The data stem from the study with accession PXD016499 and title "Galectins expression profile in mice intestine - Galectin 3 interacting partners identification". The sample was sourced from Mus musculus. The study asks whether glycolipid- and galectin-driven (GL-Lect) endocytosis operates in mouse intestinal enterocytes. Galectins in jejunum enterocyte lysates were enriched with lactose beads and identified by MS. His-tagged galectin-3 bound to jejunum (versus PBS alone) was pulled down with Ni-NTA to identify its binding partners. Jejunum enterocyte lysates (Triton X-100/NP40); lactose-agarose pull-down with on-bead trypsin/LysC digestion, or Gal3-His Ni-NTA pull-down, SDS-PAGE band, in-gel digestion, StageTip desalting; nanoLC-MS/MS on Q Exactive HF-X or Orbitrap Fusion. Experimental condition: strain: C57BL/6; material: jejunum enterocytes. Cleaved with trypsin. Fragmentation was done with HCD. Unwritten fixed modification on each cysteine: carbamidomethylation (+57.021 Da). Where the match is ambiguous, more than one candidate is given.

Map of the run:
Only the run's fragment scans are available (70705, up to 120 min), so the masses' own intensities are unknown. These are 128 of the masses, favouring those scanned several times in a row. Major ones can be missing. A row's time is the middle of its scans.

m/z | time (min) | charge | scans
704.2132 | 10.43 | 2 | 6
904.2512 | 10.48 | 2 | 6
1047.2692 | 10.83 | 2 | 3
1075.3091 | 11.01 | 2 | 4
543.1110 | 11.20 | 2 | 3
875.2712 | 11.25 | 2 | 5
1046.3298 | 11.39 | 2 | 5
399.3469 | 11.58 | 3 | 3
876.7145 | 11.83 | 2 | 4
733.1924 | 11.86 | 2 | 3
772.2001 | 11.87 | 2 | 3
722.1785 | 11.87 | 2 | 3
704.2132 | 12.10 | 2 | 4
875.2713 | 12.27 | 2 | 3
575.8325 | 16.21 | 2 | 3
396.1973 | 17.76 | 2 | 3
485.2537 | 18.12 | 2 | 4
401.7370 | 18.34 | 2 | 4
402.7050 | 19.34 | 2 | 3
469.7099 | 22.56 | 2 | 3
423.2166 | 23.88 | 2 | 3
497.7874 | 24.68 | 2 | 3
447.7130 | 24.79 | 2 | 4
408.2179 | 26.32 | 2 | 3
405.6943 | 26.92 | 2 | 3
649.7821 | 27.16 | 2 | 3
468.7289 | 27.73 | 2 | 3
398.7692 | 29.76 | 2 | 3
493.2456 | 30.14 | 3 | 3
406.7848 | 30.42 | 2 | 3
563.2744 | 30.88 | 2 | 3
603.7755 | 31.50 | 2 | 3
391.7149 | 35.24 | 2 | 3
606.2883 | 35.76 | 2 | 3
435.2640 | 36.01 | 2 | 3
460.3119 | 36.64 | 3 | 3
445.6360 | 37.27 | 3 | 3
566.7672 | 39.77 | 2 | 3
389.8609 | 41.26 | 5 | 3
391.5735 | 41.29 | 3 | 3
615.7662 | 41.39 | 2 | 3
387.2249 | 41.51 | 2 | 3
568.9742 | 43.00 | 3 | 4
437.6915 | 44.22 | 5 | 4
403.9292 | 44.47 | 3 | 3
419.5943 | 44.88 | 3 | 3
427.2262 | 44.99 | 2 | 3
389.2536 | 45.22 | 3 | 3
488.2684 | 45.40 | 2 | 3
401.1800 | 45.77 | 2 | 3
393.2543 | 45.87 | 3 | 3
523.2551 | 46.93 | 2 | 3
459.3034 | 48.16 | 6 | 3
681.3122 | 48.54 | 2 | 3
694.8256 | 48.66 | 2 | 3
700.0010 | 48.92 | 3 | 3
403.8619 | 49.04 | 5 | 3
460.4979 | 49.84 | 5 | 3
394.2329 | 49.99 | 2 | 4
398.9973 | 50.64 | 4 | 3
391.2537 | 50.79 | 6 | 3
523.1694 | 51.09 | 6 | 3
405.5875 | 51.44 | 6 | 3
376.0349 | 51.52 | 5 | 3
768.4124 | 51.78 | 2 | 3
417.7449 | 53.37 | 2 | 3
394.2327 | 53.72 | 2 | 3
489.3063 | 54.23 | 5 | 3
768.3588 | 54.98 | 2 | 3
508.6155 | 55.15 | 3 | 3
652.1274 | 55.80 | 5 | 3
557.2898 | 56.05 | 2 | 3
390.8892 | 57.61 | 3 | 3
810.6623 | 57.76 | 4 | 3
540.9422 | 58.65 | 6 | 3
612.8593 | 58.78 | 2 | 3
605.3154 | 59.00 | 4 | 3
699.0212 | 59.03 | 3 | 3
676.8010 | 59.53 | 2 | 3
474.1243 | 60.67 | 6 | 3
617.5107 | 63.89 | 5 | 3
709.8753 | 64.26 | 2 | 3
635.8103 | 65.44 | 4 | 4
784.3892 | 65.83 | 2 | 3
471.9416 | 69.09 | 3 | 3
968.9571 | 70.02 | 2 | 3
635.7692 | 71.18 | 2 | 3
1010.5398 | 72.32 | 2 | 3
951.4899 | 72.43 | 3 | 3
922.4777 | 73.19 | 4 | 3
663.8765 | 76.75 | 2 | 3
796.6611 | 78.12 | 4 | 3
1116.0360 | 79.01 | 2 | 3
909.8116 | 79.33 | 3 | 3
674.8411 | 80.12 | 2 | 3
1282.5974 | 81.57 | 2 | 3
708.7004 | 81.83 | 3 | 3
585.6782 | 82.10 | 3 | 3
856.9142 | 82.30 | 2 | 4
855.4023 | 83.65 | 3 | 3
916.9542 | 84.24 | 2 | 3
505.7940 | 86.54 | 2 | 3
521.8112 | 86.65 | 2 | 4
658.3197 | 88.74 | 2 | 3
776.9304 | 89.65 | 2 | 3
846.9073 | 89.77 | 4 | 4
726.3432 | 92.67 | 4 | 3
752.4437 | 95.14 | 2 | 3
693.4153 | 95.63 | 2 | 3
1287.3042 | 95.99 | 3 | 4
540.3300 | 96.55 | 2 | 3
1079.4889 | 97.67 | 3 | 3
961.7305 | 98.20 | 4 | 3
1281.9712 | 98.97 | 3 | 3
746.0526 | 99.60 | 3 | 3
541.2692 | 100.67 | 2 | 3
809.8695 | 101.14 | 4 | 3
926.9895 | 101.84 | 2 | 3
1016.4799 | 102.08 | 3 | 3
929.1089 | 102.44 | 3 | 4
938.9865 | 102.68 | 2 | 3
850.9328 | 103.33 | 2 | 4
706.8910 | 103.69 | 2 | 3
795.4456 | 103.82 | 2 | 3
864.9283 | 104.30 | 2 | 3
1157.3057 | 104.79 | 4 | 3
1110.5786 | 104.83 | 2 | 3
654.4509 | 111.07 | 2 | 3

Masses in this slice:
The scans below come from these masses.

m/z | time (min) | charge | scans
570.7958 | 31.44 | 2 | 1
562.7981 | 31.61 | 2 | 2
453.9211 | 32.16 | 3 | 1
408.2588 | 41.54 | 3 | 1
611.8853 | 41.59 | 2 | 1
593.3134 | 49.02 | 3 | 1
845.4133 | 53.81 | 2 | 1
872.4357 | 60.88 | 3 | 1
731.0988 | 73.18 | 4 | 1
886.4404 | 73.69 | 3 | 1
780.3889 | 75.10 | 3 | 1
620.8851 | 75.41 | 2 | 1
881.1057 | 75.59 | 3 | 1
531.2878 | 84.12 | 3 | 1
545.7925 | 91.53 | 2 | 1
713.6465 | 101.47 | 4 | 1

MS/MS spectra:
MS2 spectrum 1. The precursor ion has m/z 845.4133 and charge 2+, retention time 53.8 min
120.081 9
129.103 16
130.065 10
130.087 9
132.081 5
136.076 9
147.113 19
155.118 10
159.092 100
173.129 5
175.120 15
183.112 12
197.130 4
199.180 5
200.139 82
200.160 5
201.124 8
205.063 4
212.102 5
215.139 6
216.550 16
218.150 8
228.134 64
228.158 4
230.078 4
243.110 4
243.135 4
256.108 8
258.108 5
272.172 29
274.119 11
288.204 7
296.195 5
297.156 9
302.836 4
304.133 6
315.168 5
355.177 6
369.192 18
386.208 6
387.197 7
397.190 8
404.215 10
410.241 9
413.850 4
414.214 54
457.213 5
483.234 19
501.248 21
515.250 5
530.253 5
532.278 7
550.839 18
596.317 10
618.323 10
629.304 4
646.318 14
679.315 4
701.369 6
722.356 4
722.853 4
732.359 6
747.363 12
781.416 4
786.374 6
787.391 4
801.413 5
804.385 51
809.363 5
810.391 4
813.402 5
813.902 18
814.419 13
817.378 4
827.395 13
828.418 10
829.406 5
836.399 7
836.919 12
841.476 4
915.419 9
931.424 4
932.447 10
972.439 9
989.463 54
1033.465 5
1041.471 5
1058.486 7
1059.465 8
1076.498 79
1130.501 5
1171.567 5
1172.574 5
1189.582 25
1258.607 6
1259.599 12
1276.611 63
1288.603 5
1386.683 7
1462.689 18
Putative peptide: NLWSLSGQGTNQQEK, probability 99%
Peak assignments: 129.10 (y1-H2O), 130.09 (y1-NH3), 147.11 (y1), 159.09 (immonium W), 173.13 (int SL-CO), 183.11 (int SL-H2O), 200.14 (a2), 201.12 (int SL), 228.13 (b2), 243.11 (int NQ), 256.11 (int WS-H2O), 258.11 (int QE), 274.12 (int WS), 386.21 (y3-H2O), 397.19 (b3-NH3), 404.22 (y3), 414.21 (b3), 483.23 (b4-H2O), 501.25 (b4), 515.25 (y4-NH3), 532.28 (y4), 596.32 (b5-H2O), 646.32 (y5), 701.37 (b6), 722.85 (y13-H2O(2+)), 747.36 (y6), 786.37 (y7-H2O), 804.39 (y7), 836.40 (precursor-H2O(2+)), 915.42 (y8-NH3), 932.45 (y8), 972.44 (y9-NH3), 989.46 (y9), 1058.49 (y10-H2O), 1059.47 (y10-NH3), 1076.50 (y10), 1171.57 (y11-H2O), 1172.57 (y11-H2O M+1), 1189.58 (y11), 1258.61 (y12-H2O), 1259.60 (y12-NH3), 1276.61 (y12), 1462.69 (y13)

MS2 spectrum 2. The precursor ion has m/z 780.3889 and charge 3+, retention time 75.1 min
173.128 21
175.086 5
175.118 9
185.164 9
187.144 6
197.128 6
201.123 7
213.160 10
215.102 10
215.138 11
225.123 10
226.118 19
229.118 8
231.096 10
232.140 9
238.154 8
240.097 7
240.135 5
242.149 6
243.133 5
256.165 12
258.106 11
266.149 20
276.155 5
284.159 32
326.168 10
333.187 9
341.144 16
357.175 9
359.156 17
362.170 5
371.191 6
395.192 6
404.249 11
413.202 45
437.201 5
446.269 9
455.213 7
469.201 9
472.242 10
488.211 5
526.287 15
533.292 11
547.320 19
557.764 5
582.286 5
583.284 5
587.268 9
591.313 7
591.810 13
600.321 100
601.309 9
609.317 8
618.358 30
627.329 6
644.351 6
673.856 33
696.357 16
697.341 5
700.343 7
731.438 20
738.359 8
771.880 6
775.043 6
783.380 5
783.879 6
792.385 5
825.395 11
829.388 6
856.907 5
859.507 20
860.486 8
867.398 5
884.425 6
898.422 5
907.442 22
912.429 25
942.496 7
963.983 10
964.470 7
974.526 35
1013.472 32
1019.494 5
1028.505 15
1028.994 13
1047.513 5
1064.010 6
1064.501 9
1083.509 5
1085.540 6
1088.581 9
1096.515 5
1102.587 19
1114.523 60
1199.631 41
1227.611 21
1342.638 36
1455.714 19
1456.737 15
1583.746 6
Putative peptide: unknown
A peptide near this m/z would explain some peaks: VDFPQDQLATLTGR/2 at m/z 780.90, with 175.12 (y1), 215.10 (b2), 232.14 (y2), 333.19 (y3), 362.17 (b3), 446.27 (y4), 547.32 (y5), 618.36 (y6), 731.44 (y7), 974.53 (y9), 1102.59 (y10), 1199.63 (y11)

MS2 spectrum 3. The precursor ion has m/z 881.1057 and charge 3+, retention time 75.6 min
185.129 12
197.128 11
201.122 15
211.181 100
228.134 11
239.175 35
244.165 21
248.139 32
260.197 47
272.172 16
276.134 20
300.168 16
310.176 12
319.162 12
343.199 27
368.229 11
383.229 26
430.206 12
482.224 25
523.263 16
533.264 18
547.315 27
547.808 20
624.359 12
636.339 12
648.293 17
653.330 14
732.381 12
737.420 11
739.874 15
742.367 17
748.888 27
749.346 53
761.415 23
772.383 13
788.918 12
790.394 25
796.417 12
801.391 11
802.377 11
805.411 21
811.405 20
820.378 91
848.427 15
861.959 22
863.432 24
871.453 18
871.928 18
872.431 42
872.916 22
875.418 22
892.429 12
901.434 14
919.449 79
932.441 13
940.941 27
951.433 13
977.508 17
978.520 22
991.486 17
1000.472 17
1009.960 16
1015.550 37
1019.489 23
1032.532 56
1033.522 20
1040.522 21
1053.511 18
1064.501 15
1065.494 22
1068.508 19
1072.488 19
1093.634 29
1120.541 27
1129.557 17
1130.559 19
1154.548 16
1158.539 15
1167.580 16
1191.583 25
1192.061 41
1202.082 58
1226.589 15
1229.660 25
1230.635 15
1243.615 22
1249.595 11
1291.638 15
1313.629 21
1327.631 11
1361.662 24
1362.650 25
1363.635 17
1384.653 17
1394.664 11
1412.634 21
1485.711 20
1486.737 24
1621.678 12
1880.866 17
Putative peptide: (+26)-LVSGIQHPGSAGVYETTQHFMDIK, probability 75%
Peak assignments: 211.18 (a2), 228.13 (int AGV), 239.18 (b2), 260.20 (y2), 383.23 (b4), 653.33 (y5), 772.38 (y6-H2O), 790.39 (y6), 820.38 (y14(2+)), 875.42 (precursor-NH3(3+)), 892.43 (y16(2+)), 901.43 (y7-NH3), 932.44 (y17-NH3(2+)), 940.94 (y17(2+)), 1000.47 (y18-H2O(2+)), 1019.49 (y8), 1064.50 (y19-H2O(2+)), 1068.51 (b20(2+)), 1120.54 (y9), 1158.54 (y21(2+)), 1191.58 (b22(2+)), 1202.08 (y22(2+)), 1229.66 (b13), 1249.60 (y10), 1394.66 (y11-H2O), 1412.63 (y11), 1880.87 (y17)

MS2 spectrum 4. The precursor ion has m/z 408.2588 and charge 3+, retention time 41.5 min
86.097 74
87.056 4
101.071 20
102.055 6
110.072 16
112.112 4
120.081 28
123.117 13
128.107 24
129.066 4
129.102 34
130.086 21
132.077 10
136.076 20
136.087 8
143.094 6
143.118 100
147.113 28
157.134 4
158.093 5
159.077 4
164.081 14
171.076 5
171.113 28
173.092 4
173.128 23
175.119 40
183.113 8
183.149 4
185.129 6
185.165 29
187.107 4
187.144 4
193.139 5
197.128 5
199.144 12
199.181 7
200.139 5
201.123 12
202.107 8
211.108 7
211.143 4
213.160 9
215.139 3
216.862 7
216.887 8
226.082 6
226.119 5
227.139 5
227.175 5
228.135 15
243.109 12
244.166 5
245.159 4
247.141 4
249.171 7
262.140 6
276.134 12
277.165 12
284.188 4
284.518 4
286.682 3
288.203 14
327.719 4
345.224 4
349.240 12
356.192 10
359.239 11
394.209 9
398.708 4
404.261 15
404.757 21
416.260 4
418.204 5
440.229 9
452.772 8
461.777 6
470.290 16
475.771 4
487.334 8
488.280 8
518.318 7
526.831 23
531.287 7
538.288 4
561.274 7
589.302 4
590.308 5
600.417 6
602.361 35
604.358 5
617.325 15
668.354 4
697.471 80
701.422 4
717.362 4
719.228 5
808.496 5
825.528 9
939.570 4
Putative peptide: AVLNQPLKAIR, probability 99%
Peak assignments: 86.10 (immonium L/I), 87.06 (immonium N), 101.07 (immonium Q), 143.12 (a2), 158.09 (y1-NH3), 171.11 (b2), 175.12 (y1), 288.20 (y2), 349.24 (y6(2+)), 356.19 (int LNQ), 359.24 (y3), 404.76 (y7-NH3(2+)), 461.78 (y8-NH3(2+)), 470.29 (y8(2+)), 487.33 (y4), 518.32 (y9-NH3(2+)), 526.83 (y9(2+)), 600.42 (y5), 697.47 (y6), 808.50 (y7-NH3), 825.53 (y7), 939.57 (y8)

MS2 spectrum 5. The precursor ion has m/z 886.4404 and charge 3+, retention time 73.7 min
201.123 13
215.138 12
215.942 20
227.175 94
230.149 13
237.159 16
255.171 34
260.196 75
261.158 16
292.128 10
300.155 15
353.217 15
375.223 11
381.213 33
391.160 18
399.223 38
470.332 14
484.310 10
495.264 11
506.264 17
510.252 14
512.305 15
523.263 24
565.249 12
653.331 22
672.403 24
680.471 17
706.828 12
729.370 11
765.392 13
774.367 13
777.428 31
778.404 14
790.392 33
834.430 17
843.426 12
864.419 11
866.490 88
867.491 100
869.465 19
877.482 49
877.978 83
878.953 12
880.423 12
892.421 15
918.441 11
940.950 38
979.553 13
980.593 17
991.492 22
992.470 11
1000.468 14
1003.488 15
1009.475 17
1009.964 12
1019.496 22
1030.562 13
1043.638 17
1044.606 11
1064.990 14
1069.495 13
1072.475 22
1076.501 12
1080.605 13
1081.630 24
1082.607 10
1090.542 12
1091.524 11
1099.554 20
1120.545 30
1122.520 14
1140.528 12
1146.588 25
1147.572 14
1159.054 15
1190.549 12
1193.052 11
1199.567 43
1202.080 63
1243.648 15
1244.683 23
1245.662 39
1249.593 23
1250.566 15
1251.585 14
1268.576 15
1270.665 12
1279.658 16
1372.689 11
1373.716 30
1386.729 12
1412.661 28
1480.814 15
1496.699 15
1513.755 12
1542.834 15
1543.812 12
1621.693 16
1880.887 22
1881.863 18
Putative peptide: (ac)-LVSGIQHPGSAGVYETTQHFMDIK, probability 80%
Peak assignments: 227.18 (a2), 237.16 (b2-H2O), 255.17 (b2), 260.20 (y2), 375.22 (y3), 381.21 (b4-H2O), 399.22 (b4), 484.31 (a5), 506.26 (y4), 510.25 (y8(2+)), 512.31 (b5), 653.33 (y5), 706.83 (y11(2+)), 777.43 (b7), 790.39 (y6), 880.42 (precursor-H2O(3+)), 892.42 (y16(2+)), 918.44 (y7), 940.95 (y17(2+)), 1000.47 (y18-H2O(2+)), 1009.48 (y18(2+)), 1019.50 (y8), 1064.99 (y19-NH3(2+)), 1120.55 (y9), 1146.59 (b12), 1190.55 (b22-H2O(2+)), 1193.05 (y22-H2O(2+)), 1199.57 (b22(2+)), 1202.08 (y22(2+)), 1245.66 (b13), 1249.59 (y10), 1412.66 (y11), 1880.89 (y17)

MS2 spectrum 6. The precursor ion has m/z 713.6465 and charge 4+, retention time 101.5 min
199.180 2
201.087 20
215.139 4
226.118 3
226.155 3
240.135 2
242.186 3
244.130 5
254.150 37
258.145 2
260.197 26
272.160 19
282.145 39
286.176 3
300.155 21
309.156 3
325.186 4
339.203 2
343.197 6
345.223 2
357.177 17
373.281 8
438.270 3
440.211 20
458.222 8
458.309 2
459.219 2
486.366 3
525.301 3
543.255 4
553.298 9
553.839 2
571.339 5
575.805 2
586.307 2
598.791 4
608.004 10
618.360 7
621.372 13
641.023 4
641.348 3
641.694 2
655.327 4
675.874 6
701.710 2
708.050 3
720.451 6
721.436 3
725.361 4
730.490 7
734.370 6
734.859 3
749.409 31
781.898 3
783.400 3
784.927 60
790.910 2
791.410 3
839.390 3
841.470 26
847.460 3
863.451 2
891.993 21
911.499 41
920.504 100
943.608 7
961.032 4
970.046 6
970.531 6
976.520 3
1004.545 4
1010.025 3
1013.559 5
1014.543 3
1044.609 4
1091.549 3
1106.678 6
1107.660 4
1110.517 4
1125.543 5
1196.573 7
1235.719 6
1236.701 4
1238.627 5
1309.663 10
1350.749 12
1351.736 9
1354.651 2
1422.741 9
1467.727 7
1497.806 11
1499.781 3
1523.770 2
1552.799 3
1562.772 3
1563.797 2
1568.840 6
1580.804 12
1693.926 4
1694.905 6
Putative peptide: VPQLPGFSWIKPCLSPPNIVYIGLR, probability 90%
Peak assignments: 325.19 (b3), 345.22 (y3), 438.27 (b4), 458.31 (y4), 571.34 (y10(2+)), 618.36 (b11-H2O(2+)), 621.37 (y5), 675.87 (b12(2+)), 720.45 (y6), 1004.55 (y17-H2O(2+)), 1010.03 (b18(2+)), 1013.56 (y17(2+)), 1044.61 (y9), 1350.75 (b12)

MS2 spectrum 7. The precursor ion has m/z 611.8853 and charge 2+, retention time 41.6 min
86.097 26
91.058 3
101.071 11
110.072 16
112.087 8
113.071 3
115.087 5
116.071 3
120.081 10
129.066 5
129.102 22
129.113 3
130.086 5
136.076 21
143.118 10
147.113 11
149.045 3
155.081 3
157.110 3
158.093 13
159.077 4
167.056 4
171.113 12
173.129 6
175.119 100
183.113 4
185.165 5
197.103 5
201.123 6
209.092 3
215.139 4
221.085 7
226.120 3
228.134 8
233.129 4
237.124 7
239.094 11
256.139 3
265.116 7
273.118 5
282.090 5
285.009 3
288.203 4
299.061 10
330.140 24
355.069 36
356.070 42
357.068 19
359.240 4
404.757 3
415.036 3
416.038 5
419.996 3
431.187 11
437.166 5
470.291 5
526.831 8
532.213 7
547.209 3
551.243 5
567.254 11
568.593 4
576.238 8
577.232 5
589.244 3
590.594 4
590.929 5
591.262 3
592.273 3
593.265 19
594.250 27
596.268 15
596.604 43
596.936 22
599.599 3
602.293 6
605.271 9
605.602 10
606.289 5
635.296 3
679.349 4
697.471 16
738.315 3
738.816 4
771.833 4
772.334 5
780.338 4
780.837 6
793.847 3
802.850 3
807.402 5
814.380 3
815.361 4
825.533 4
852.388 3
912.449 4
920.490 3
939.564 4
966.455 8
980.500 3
The same neutral mass as scan 4, in a different charge state and at about the same time. The peaks in common include that scan's y1, y2, y3, y6, y7, y8, y8(2+) and y9(2+).
Putative peptide: AVLNQPLKAIR, probability 99%
Peak assignments: 86.10 (immonium L/I), 101.07 (immonium Q), 112.09 (immonium R-NH3), 129.11 (immonium R), 143.12 (a2), 157.11 (y1-H2O), 158.09 (y1-NH3), 171.11 (b2), 175.12 (y1), 288.20 (y2), 359.24 (y3), 404.76 (y7-NH3(2+)), 470.29 (y8(2+)), 526.83 (y9(2+)), 697.47 (y6), 825.53 (y7), 939.56 (y8)

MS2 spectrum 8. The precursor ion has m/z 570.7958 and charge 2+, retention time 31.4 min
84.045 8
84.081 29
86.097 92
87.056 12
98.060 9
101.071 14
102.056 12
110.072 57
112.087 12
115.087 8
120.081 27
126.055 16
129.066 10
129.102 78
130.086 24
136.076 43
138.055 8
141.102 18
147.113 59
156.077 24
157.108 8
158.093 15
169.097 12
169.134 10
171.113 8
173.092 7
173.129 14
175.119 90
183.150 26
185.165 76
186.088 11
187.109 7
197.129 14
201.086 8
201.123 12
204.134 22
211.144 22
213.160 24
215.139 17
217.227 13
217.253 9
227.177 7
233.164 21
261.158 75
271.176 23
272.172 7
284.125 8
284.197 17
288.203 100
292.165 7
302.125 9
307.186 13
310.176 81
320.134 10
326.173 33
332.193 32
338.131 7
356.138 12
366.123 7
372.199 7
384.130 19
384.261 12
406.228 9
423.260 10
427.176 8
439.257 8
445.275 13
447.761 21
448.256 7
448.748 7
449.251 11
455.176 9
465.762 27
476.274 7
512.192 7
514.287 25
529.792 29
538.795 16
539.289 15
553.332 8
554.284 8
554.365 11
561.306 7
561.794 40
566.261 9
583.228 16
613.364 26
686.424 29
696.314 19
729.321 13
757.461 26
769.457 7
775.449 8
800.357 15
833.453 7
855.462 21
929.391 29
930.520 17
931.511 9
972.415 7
Putative peptide: (ac)-M(ox)GHAGAIIAGGK, probability 85%
Peak assignments: 84.08 (immonium K-NH3), 86.10 (immonium L/I), 110.07 (immonium H), 129.10 (y1-H2O), 130.09 (y1-NH3), 147.11 (y1), 186.09 (int AGG), 187.11 (y2-NH3), 204.13 (y2), 261.16 (y3), 320.13 (b3-CH4SO), 332.19 (y4), 356.14 (a3), 366.12 (b3-H2O), 384.13 (b3), 427.18 (a4), 445.28 (y5), 447.76 (y10(2+)), 455.18 (b4), 476.27 (y11(2+)), 512.19 (b5), 538.80 (precursor-CH4SO(2+)), 561.79 (precursor-H2O(2+)), 583.23 (b6), 686.42 (y8), 696.31 (b7), 757.46 (y9)

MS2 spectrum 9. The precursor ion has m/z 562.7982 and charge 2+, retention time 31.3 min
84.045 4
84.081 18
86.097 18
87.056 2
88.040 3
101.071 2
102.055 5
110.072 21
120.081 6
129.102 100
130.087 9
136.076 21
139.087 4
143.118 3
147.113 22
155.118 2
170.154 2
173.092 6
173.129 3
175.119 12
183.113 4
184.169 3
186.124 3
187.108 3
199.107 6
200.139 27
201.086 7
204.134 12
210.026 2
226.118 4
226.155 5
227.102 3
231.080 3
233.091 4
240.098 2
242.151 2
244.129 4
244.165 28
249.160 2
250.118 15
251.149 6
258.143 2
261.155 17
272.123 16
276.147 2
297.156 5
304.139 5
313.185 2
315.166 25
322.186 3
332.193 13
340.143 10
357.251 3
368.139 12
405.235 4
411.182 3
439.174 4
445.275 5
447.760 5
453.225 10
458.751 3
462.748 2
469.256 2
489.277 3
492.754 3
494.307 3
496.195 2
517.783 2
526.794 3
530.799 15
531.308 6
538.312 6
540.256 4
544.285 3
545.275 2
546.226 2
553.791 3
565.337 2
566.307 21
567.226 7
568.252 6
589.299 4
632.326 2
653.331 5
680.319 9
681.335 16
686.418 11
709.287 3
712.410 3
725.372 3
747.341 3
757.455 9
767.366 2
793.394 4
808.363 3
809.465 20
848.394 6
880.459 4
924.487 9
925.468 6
Compared with scan 8, this peptide measures about 16.00 Da lighter. The peaks in common include scan 8's y1, y2, y3, y4, y5, y8, y9 and y10(2+). Shifted by that mass: that scan's b3 to 368.14, b4 to 439.17, b5 to 496.20, b7 to 680.32.
Putative peptide: (+26)-M(ox)GHAGAIIAGGK, probability 85%
Peak assignments: 84.08 (immonium K-NH3), 86.10 (immonium L/I), 110.07 (immonium H), 129.10 (y1-H2O), 130.09 (y1-NH3), 147.11 (y1), 186.12 (y2-H2O), 187.11 (y2-NH3), 204.13 (y2), 231.08 (b2), 242.15 (int GAI), 244.13 (y3-NH3), 261.16 (y3), 304.14 (b3-CH4SO), 313.19 (int AGAI), 315.17 (y4-NH3), 332.19 (y4), 340.14 (a3), 368.14 (b3), 411.18 (a4), 439.17 (b4), 445.28 (y5), 447.76 (y10(2+)), 496.20 (b5), 530.80 (precursor-CH4SO(2+)), 553.79 (precursor-H2O(2+)), 680.32 (b7), 686.42 (y8), 757.46 (y9), 793.39 (b8)

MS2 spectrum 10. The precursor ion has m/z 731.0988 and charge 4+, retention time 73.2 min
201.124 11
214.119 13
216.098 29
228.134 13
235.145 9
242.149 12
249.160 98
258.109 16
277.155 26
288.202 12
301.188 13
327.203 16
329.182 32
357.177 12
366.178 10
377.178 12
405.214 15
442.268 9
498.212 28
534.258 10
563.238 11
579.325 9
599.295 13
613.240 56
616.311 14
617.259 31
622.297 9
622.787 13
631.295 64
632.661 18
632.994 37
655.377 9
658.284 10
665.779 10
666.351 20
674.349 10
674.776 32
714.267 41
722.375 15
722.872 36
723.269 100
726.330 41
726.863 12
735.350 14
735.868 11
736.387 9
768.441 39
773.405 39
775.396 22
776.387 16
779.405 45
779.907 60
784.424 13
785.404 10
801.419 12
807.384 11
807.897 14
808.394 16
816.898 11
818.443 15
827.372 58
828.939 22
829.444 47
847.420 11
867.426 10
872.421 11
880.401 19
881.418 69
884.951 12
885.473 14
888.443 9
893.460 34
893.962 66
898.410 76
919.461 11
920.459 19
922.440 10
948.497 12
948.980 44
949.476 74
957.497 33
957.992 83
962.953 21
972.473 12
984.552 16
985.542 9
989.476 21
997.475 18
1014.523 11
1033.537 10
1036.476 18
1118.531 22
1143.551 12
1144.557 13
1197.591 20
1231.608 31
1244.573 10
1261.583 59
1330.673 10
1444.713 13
Putative peptide: LDHYEKPELSLGSYEYVATLDYCR, probability 90%
Peak assignments: 201.12 (a2), 366.18 (b3), 498.21 (y3), 613.24 (y4), 658.28 (b5), 726.33 (y5), 807.90 (b14-H2O(2+)), 808.39 (b14-NH3(2+)), 816.90 (b14(2+)), 827.37 (y6), 872.42 (b15-H2O(2+)), 880.40 (y7-H2O), 881.42 (b15(2+)), 898.41 (y7), 962.95 (b16(2+)), 997.48 (y8)
Likely also present: YLQEVINVLETDGHFREK/3 at m/z 730.71, with 277.16 (b2), 405.21 (b3), 534.26 (b4), 579.33 (y4), 773.41 (y6), 989.48 (y8), 1231.61 (y10), 1330.67 (y11), 1444.71 (y12)

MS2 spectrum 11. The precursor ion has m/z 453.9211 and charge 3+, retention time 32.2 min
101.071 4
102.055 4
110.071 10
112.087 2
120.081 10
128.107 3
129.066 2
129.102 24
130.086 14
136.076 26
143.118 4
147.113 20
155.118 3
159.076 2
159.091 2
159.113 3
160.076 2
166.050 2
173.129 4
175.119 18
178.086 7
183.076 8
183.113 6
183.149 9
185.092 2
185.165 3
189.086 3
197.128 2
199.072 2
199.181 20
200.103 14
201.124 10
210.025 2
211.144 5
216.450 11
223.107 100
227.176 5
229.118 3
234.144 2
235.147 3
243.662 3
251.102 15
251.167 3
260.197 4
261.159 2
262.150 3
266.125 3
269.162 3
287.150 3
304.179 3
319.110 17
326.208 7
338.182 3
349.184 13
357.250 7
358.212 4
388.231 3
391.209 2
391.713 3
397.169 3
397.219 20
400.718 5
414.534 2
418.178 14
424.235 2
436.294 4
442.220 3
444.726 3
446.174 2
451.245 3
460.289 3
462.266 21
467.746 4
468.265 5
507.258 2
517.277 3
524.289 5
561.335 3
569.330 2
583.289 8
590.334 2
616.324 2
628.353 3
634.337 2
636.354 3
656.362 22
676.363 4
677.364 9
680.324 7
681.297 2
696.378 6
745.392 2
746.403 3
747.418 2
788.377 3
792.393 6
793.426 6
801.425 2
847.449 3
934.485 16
Putative peptide: AQIISTDENKIK, probability 90%
Peak assignments: 101.07 (immonium Q), 102.06 (immonium E), 129.10 (y1-H2O), 130.09 (y1-NH3), 147.11 (y1), 183.08 (b2-NH3), 200.10 (b2), 260.20 (y2), 467.75 (y8(2+)), 524.29 (y9(2+)), 746.40 (y6), 847.45 (y7), 934.49 (y8)

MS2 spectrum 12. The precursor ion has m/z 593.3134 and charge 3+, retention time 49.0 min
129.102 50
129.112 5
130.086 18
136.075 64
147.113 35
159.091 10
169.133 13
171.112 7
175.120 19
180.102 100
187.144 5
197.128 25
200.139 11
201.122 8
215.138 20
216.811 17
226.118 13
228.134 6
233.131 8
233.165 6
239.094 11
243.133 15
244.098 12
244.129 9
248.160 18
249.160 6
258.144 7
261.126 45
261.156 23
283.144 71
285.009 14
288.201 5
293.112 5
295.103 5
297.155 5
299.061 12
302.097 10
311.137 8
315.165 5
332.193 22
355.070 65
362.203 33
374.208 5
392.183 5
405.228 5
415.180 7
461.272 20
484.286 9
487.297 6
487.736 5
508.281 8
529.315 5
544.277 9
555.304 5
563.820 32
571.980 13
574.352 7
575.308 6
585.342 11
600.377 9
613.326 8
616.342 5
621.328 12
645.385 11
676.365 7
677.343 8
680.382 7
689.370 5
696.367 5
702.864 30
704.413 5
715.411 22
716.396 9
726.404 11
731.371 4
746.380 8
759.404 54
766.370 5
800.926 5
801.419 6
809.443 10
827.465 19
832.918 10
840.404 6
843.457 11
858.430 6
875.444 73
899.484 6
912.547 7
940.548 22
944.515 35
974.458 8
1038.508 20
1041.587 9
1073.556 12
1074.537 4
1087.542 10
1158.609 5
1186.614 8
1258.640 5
Putative peptide: LM(ox)IYDARPSVNAVANK, probability 99%
Peak assignments: 129.10 (y1-H2O), 129.11 (immonium R), 130.09 (y1-NH3), 136.08 (immonium Y), 147.11 (y1), 197.13 (b2-CH4SO), 233.13 (a2), 244.13 (y2-NH3), 261.13 (b2), 261.16 (y2), 315.17 (y3-NH3), 332.19 (y3), 374.21 (b3), 392.18 (int IYD), 555.30 (y11-NH3(2+)), 563.82 (y11(2+)), 571.98 (precursor-CH4SO(3+)), 616.34 (y6), 621.33 (y12(2+)), 702.86 (y13(2+)), 715.41 (y7), 759.40 (b14(2+)), 800.93 (y15-CH4SO(2+)), 832.92 (y15(2+)), 899.48 (y9), 1258.64 (b11-H2O)
Likely also present: FYDDAIVSQK/2 at m/z 593.29, with 311.14 (b2), 362.20 (y3), 461.27 (y4), 574.35 (y5), 875.44 (y8), 1038.51 (y9)

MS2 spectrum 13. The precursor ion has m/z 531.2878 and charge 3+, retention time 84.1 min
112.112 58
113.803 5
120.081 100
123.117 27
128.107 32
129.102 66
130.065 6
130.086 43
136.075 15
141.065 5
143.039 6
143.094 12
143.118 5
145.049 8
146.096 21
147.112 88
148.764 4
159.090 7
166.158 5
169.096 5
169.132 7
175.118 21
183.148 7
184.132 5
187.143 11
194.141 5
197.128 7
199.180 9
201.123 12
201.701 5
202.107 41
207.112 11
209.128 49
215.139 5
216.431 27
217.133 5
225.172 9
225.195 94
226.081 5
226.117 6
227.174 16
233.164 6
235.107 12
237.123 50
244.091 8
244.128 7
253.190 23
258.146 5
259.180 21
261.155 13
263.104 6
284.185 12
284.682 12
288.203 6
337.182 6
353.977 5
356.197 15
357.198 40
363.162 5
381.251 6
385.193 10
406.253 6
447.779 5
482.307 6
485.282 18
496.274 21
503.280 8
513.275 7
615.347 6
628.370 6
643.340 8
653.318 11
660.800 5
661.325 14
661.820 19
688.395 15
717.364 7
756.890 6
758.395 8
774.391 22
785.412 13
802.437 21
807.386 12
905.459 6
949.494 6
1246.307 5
Putative peptide: (+26)-LLQDFFNGKELNK, probability 90%
Peak assignments: 112.11 (a1), 120.08 (immonium F), 129.10 (y1-H2O), 130.09 (y1-NH3), 147.11 (y1), 225.20 (a2), 244.13 (y2-NH3), 253.19 (b2), 261.16 (y2), 381.25 (b3), 496.27 (b4), 503.28 (y4), 615.35 (a5), 643.34 (b5), 661.33 (y11-H2O(2+)), 661.82 (y11-NH3(2+)), 688.40 (y6), 785.41 (y7-NH3), 802.44 (y7)

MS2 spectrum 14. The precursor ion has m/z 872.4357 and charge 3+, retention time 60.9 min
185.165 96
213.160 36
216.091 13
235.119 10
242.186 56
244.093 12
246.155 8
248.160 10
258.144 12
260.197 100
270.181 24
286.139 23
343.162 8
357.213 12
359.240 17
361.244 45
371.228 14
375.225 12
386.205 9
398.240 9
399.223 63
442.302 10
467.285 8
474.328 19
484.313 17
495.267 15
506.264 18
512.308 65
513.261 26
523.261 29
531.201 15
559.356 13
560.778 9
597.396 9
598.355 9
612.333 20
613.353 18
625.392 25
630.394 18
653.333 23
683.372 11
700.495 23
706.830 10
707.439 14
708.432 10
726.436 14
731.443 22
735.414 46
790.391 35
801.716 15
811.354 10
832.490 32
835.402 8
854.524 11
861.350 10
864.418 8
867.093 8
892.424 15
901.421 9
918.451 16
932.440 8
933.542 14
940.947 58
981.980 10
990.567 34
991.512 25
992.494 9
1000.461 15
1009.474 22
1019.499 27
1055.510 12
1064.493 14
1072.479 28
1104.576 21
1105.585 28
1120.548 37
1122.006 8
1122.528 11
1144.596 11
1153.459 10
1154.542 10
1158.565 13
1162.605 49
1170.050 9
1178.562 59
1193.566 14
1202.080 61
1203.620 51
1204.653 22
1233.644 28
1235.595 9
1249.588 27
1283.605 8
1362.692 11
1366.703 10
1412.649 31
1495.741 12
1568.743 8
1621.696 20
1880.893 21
Putative peptide: LVSGIQHPGSAGVYETTQHFMDIK, probability 99%
Peak assignments: 185.17 (a2), 213.16 (b2), 235.12 (int HP), 242.19 (y2-H2O), 258.14 (int SGI), 260.20 (y2), 357.21 (b4), 375.23 (y3), 386.21 (int SGIQ), 506.26 (y4), 531.20 (int HFMD), 560.78 (y9(2+)), 598.36 (b6), 653.33 (y5), 706.83 (y11(2+)), 735.41 (b7), 790.39 (y6), 801.72 (y22(3+)), 892.42 (y16(2+)), 901.42 (y7-NH3), 918.45 (y7), 932.44 (y17-NH3(2+)), 940.95 (y17(2+)), 981.98 (b19(2+)), 1000.46 (y18-H2O(2+)), 1009.47 (y18(2+)), 1019.50 (y8), 1055.51 (b20(2+)), 1064.49 (y19-H2O(2+)), 1104.58 (b12), 1105.59 (b12 M+1), 1120.55 (y9), 1158.57 (y21(2+)), 1170.05 (b22-NH3(2+)), 1178.56 (b22(2+)), 1193.57 (y22-NH3(2+)), 1202.08 (y22(2+)), 1249.59 (y10), 1366.70 (b14), 1412.65 (y11), 1495.74 (b15), 1568.74 (y13), 1880.89 (y17)

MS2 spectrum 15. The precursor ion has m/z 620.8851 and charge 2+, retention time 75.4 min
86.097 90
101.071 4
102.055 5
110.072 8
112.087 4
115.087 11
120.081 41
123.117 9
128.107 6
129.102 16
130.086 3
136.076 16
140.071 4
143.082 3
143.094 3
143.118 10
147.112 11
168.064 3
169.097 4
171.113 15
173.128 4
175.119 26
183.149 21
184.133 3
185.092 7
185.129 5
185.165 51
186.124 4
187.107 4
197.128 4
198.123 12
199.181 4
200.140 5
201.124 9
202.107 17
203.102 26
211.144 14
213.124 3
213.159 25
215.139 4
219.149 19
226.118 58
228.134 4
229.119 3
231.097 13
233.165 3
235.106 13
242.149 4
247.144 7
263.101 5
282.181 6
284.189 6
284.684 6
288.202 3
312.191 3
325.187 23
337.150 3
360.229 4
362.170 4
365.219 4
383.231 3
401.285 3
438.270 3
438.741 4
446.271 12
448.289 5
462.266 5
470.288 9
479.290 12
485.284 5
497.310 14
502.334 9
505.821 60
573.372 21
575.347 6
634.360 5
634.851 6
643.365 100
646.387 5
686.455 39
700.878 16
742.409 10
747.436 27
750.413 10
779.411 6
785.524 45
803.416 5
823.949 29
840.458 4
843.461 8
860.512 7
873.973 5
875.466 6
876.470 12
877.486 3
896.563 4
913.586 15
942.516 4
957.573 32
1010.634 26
Putative peptide: GIIPLTAISTVR, probability 99%
Peak assignments: 86.10 (immonium L/I), 112.09 (immonium R-NH3), 143.12 (a2), 171.11 (b2), 175.12 (y1), 365.22 (y7-H2O(2+)), 462.27 (y4), 470.29 (y9-H2O(2+)), 479.29 (y9(2+)), 575.35 (y5), 646.39 (y6), 747.44 (y7), 860.51 (y8), 957.57 (y9)
Likely also present: TEPQVLATLLR/2 at m/z 620.87, with 231.10 (b2), 288.20 (y2), 401.29 (y3), 502.33 (y4), 573.37 (y5), 686.46 (y6), 785.52 (y7), 913.59 (y8), 1010.63 (y9)

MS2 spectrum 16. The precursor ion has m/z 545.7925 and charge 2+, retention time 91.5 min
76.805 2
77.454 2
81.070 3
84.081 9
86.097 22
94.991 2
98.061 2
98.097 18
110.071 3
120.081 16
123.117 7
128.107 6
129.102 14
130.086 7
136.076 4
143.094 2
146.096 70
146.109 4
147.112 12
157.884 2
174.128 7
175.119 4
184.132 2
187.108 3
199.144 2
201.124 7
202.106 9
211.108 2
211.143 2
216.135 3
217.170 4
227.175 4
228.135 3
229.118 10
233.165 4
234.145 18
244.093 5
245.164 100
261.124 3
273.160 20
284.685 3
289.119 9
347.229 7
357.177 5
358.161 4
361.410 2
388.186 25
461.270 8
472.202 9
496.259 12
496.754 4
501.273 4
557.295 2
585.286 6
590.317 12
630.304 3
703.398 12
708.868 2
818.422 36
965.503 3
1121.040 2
Putative peptide: (+26)-VFDLENLSK, probability 85%
Peak assignments: 84.08 (immonium K-NH3), 86.10 (immonium L/I), 98.10 (a1), 120.08 (immonium F), 129.10 (y1-H2O), 130.09 (y1-NH3), 147.11 (y1), 201.12 (int LS), 216.14 (y2-H2O), 228.14 (int NL), 229.12 (int DL), 234.15 (y2), 244.09 (int EN), 245.16 (a2), 273.16 (b2), 347.23 (y3), 357.18 (int LEN), 358.16 (int DLE), 388.19 (b3), 461.27 (y4), 472.20 (int DLEN), 501.27 (b4), 590.32 (y5), 630.30 (b5), 703.40 (y6), 818.42 (y7), 965.50 (y8)

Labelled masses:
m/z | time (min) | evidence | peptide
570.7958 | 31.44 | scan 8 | (ac)-M(ox)GHAGAIIAGGK
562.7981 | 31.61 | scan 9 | (+26)-M(ox)GHAGAIIAGGK
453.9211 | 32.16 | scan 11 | AQIISTDENKIK
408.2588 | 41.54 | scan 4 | AVLNQPLKAIR
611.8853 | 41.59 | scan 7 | AVLNQPLKAIR
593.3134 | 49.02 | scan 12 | LM(ox)IYDARPSVNAVANK
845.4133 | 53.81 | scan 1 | NLWSLSGQGTNQQEK
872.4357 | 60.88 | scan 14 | LVSGIQHPGSAGVYETTQHFMDIK
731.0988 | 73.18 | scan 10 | LDHYEKPELSLGSYEYVATLDYCR
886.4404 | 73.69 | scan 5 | (ac)-LVSGIQHPGSAGVYETTQHFMDIK (uncertain)
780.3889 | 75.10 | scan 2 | unlabelled
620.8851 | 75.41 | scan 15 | GIIPLTAISTVR
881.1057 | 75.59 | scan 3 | (+26)-LVSGIQHPGSAGVYETTQHFMDIK (uncertain)
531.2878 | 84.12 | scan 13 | (+26)-LLQDFFNGKELNK
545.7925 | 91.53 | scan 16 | (+26)-VFDLENLSK
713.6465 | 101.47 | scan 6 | VPQLPGFSWIKPCLSPPNIVYIGLR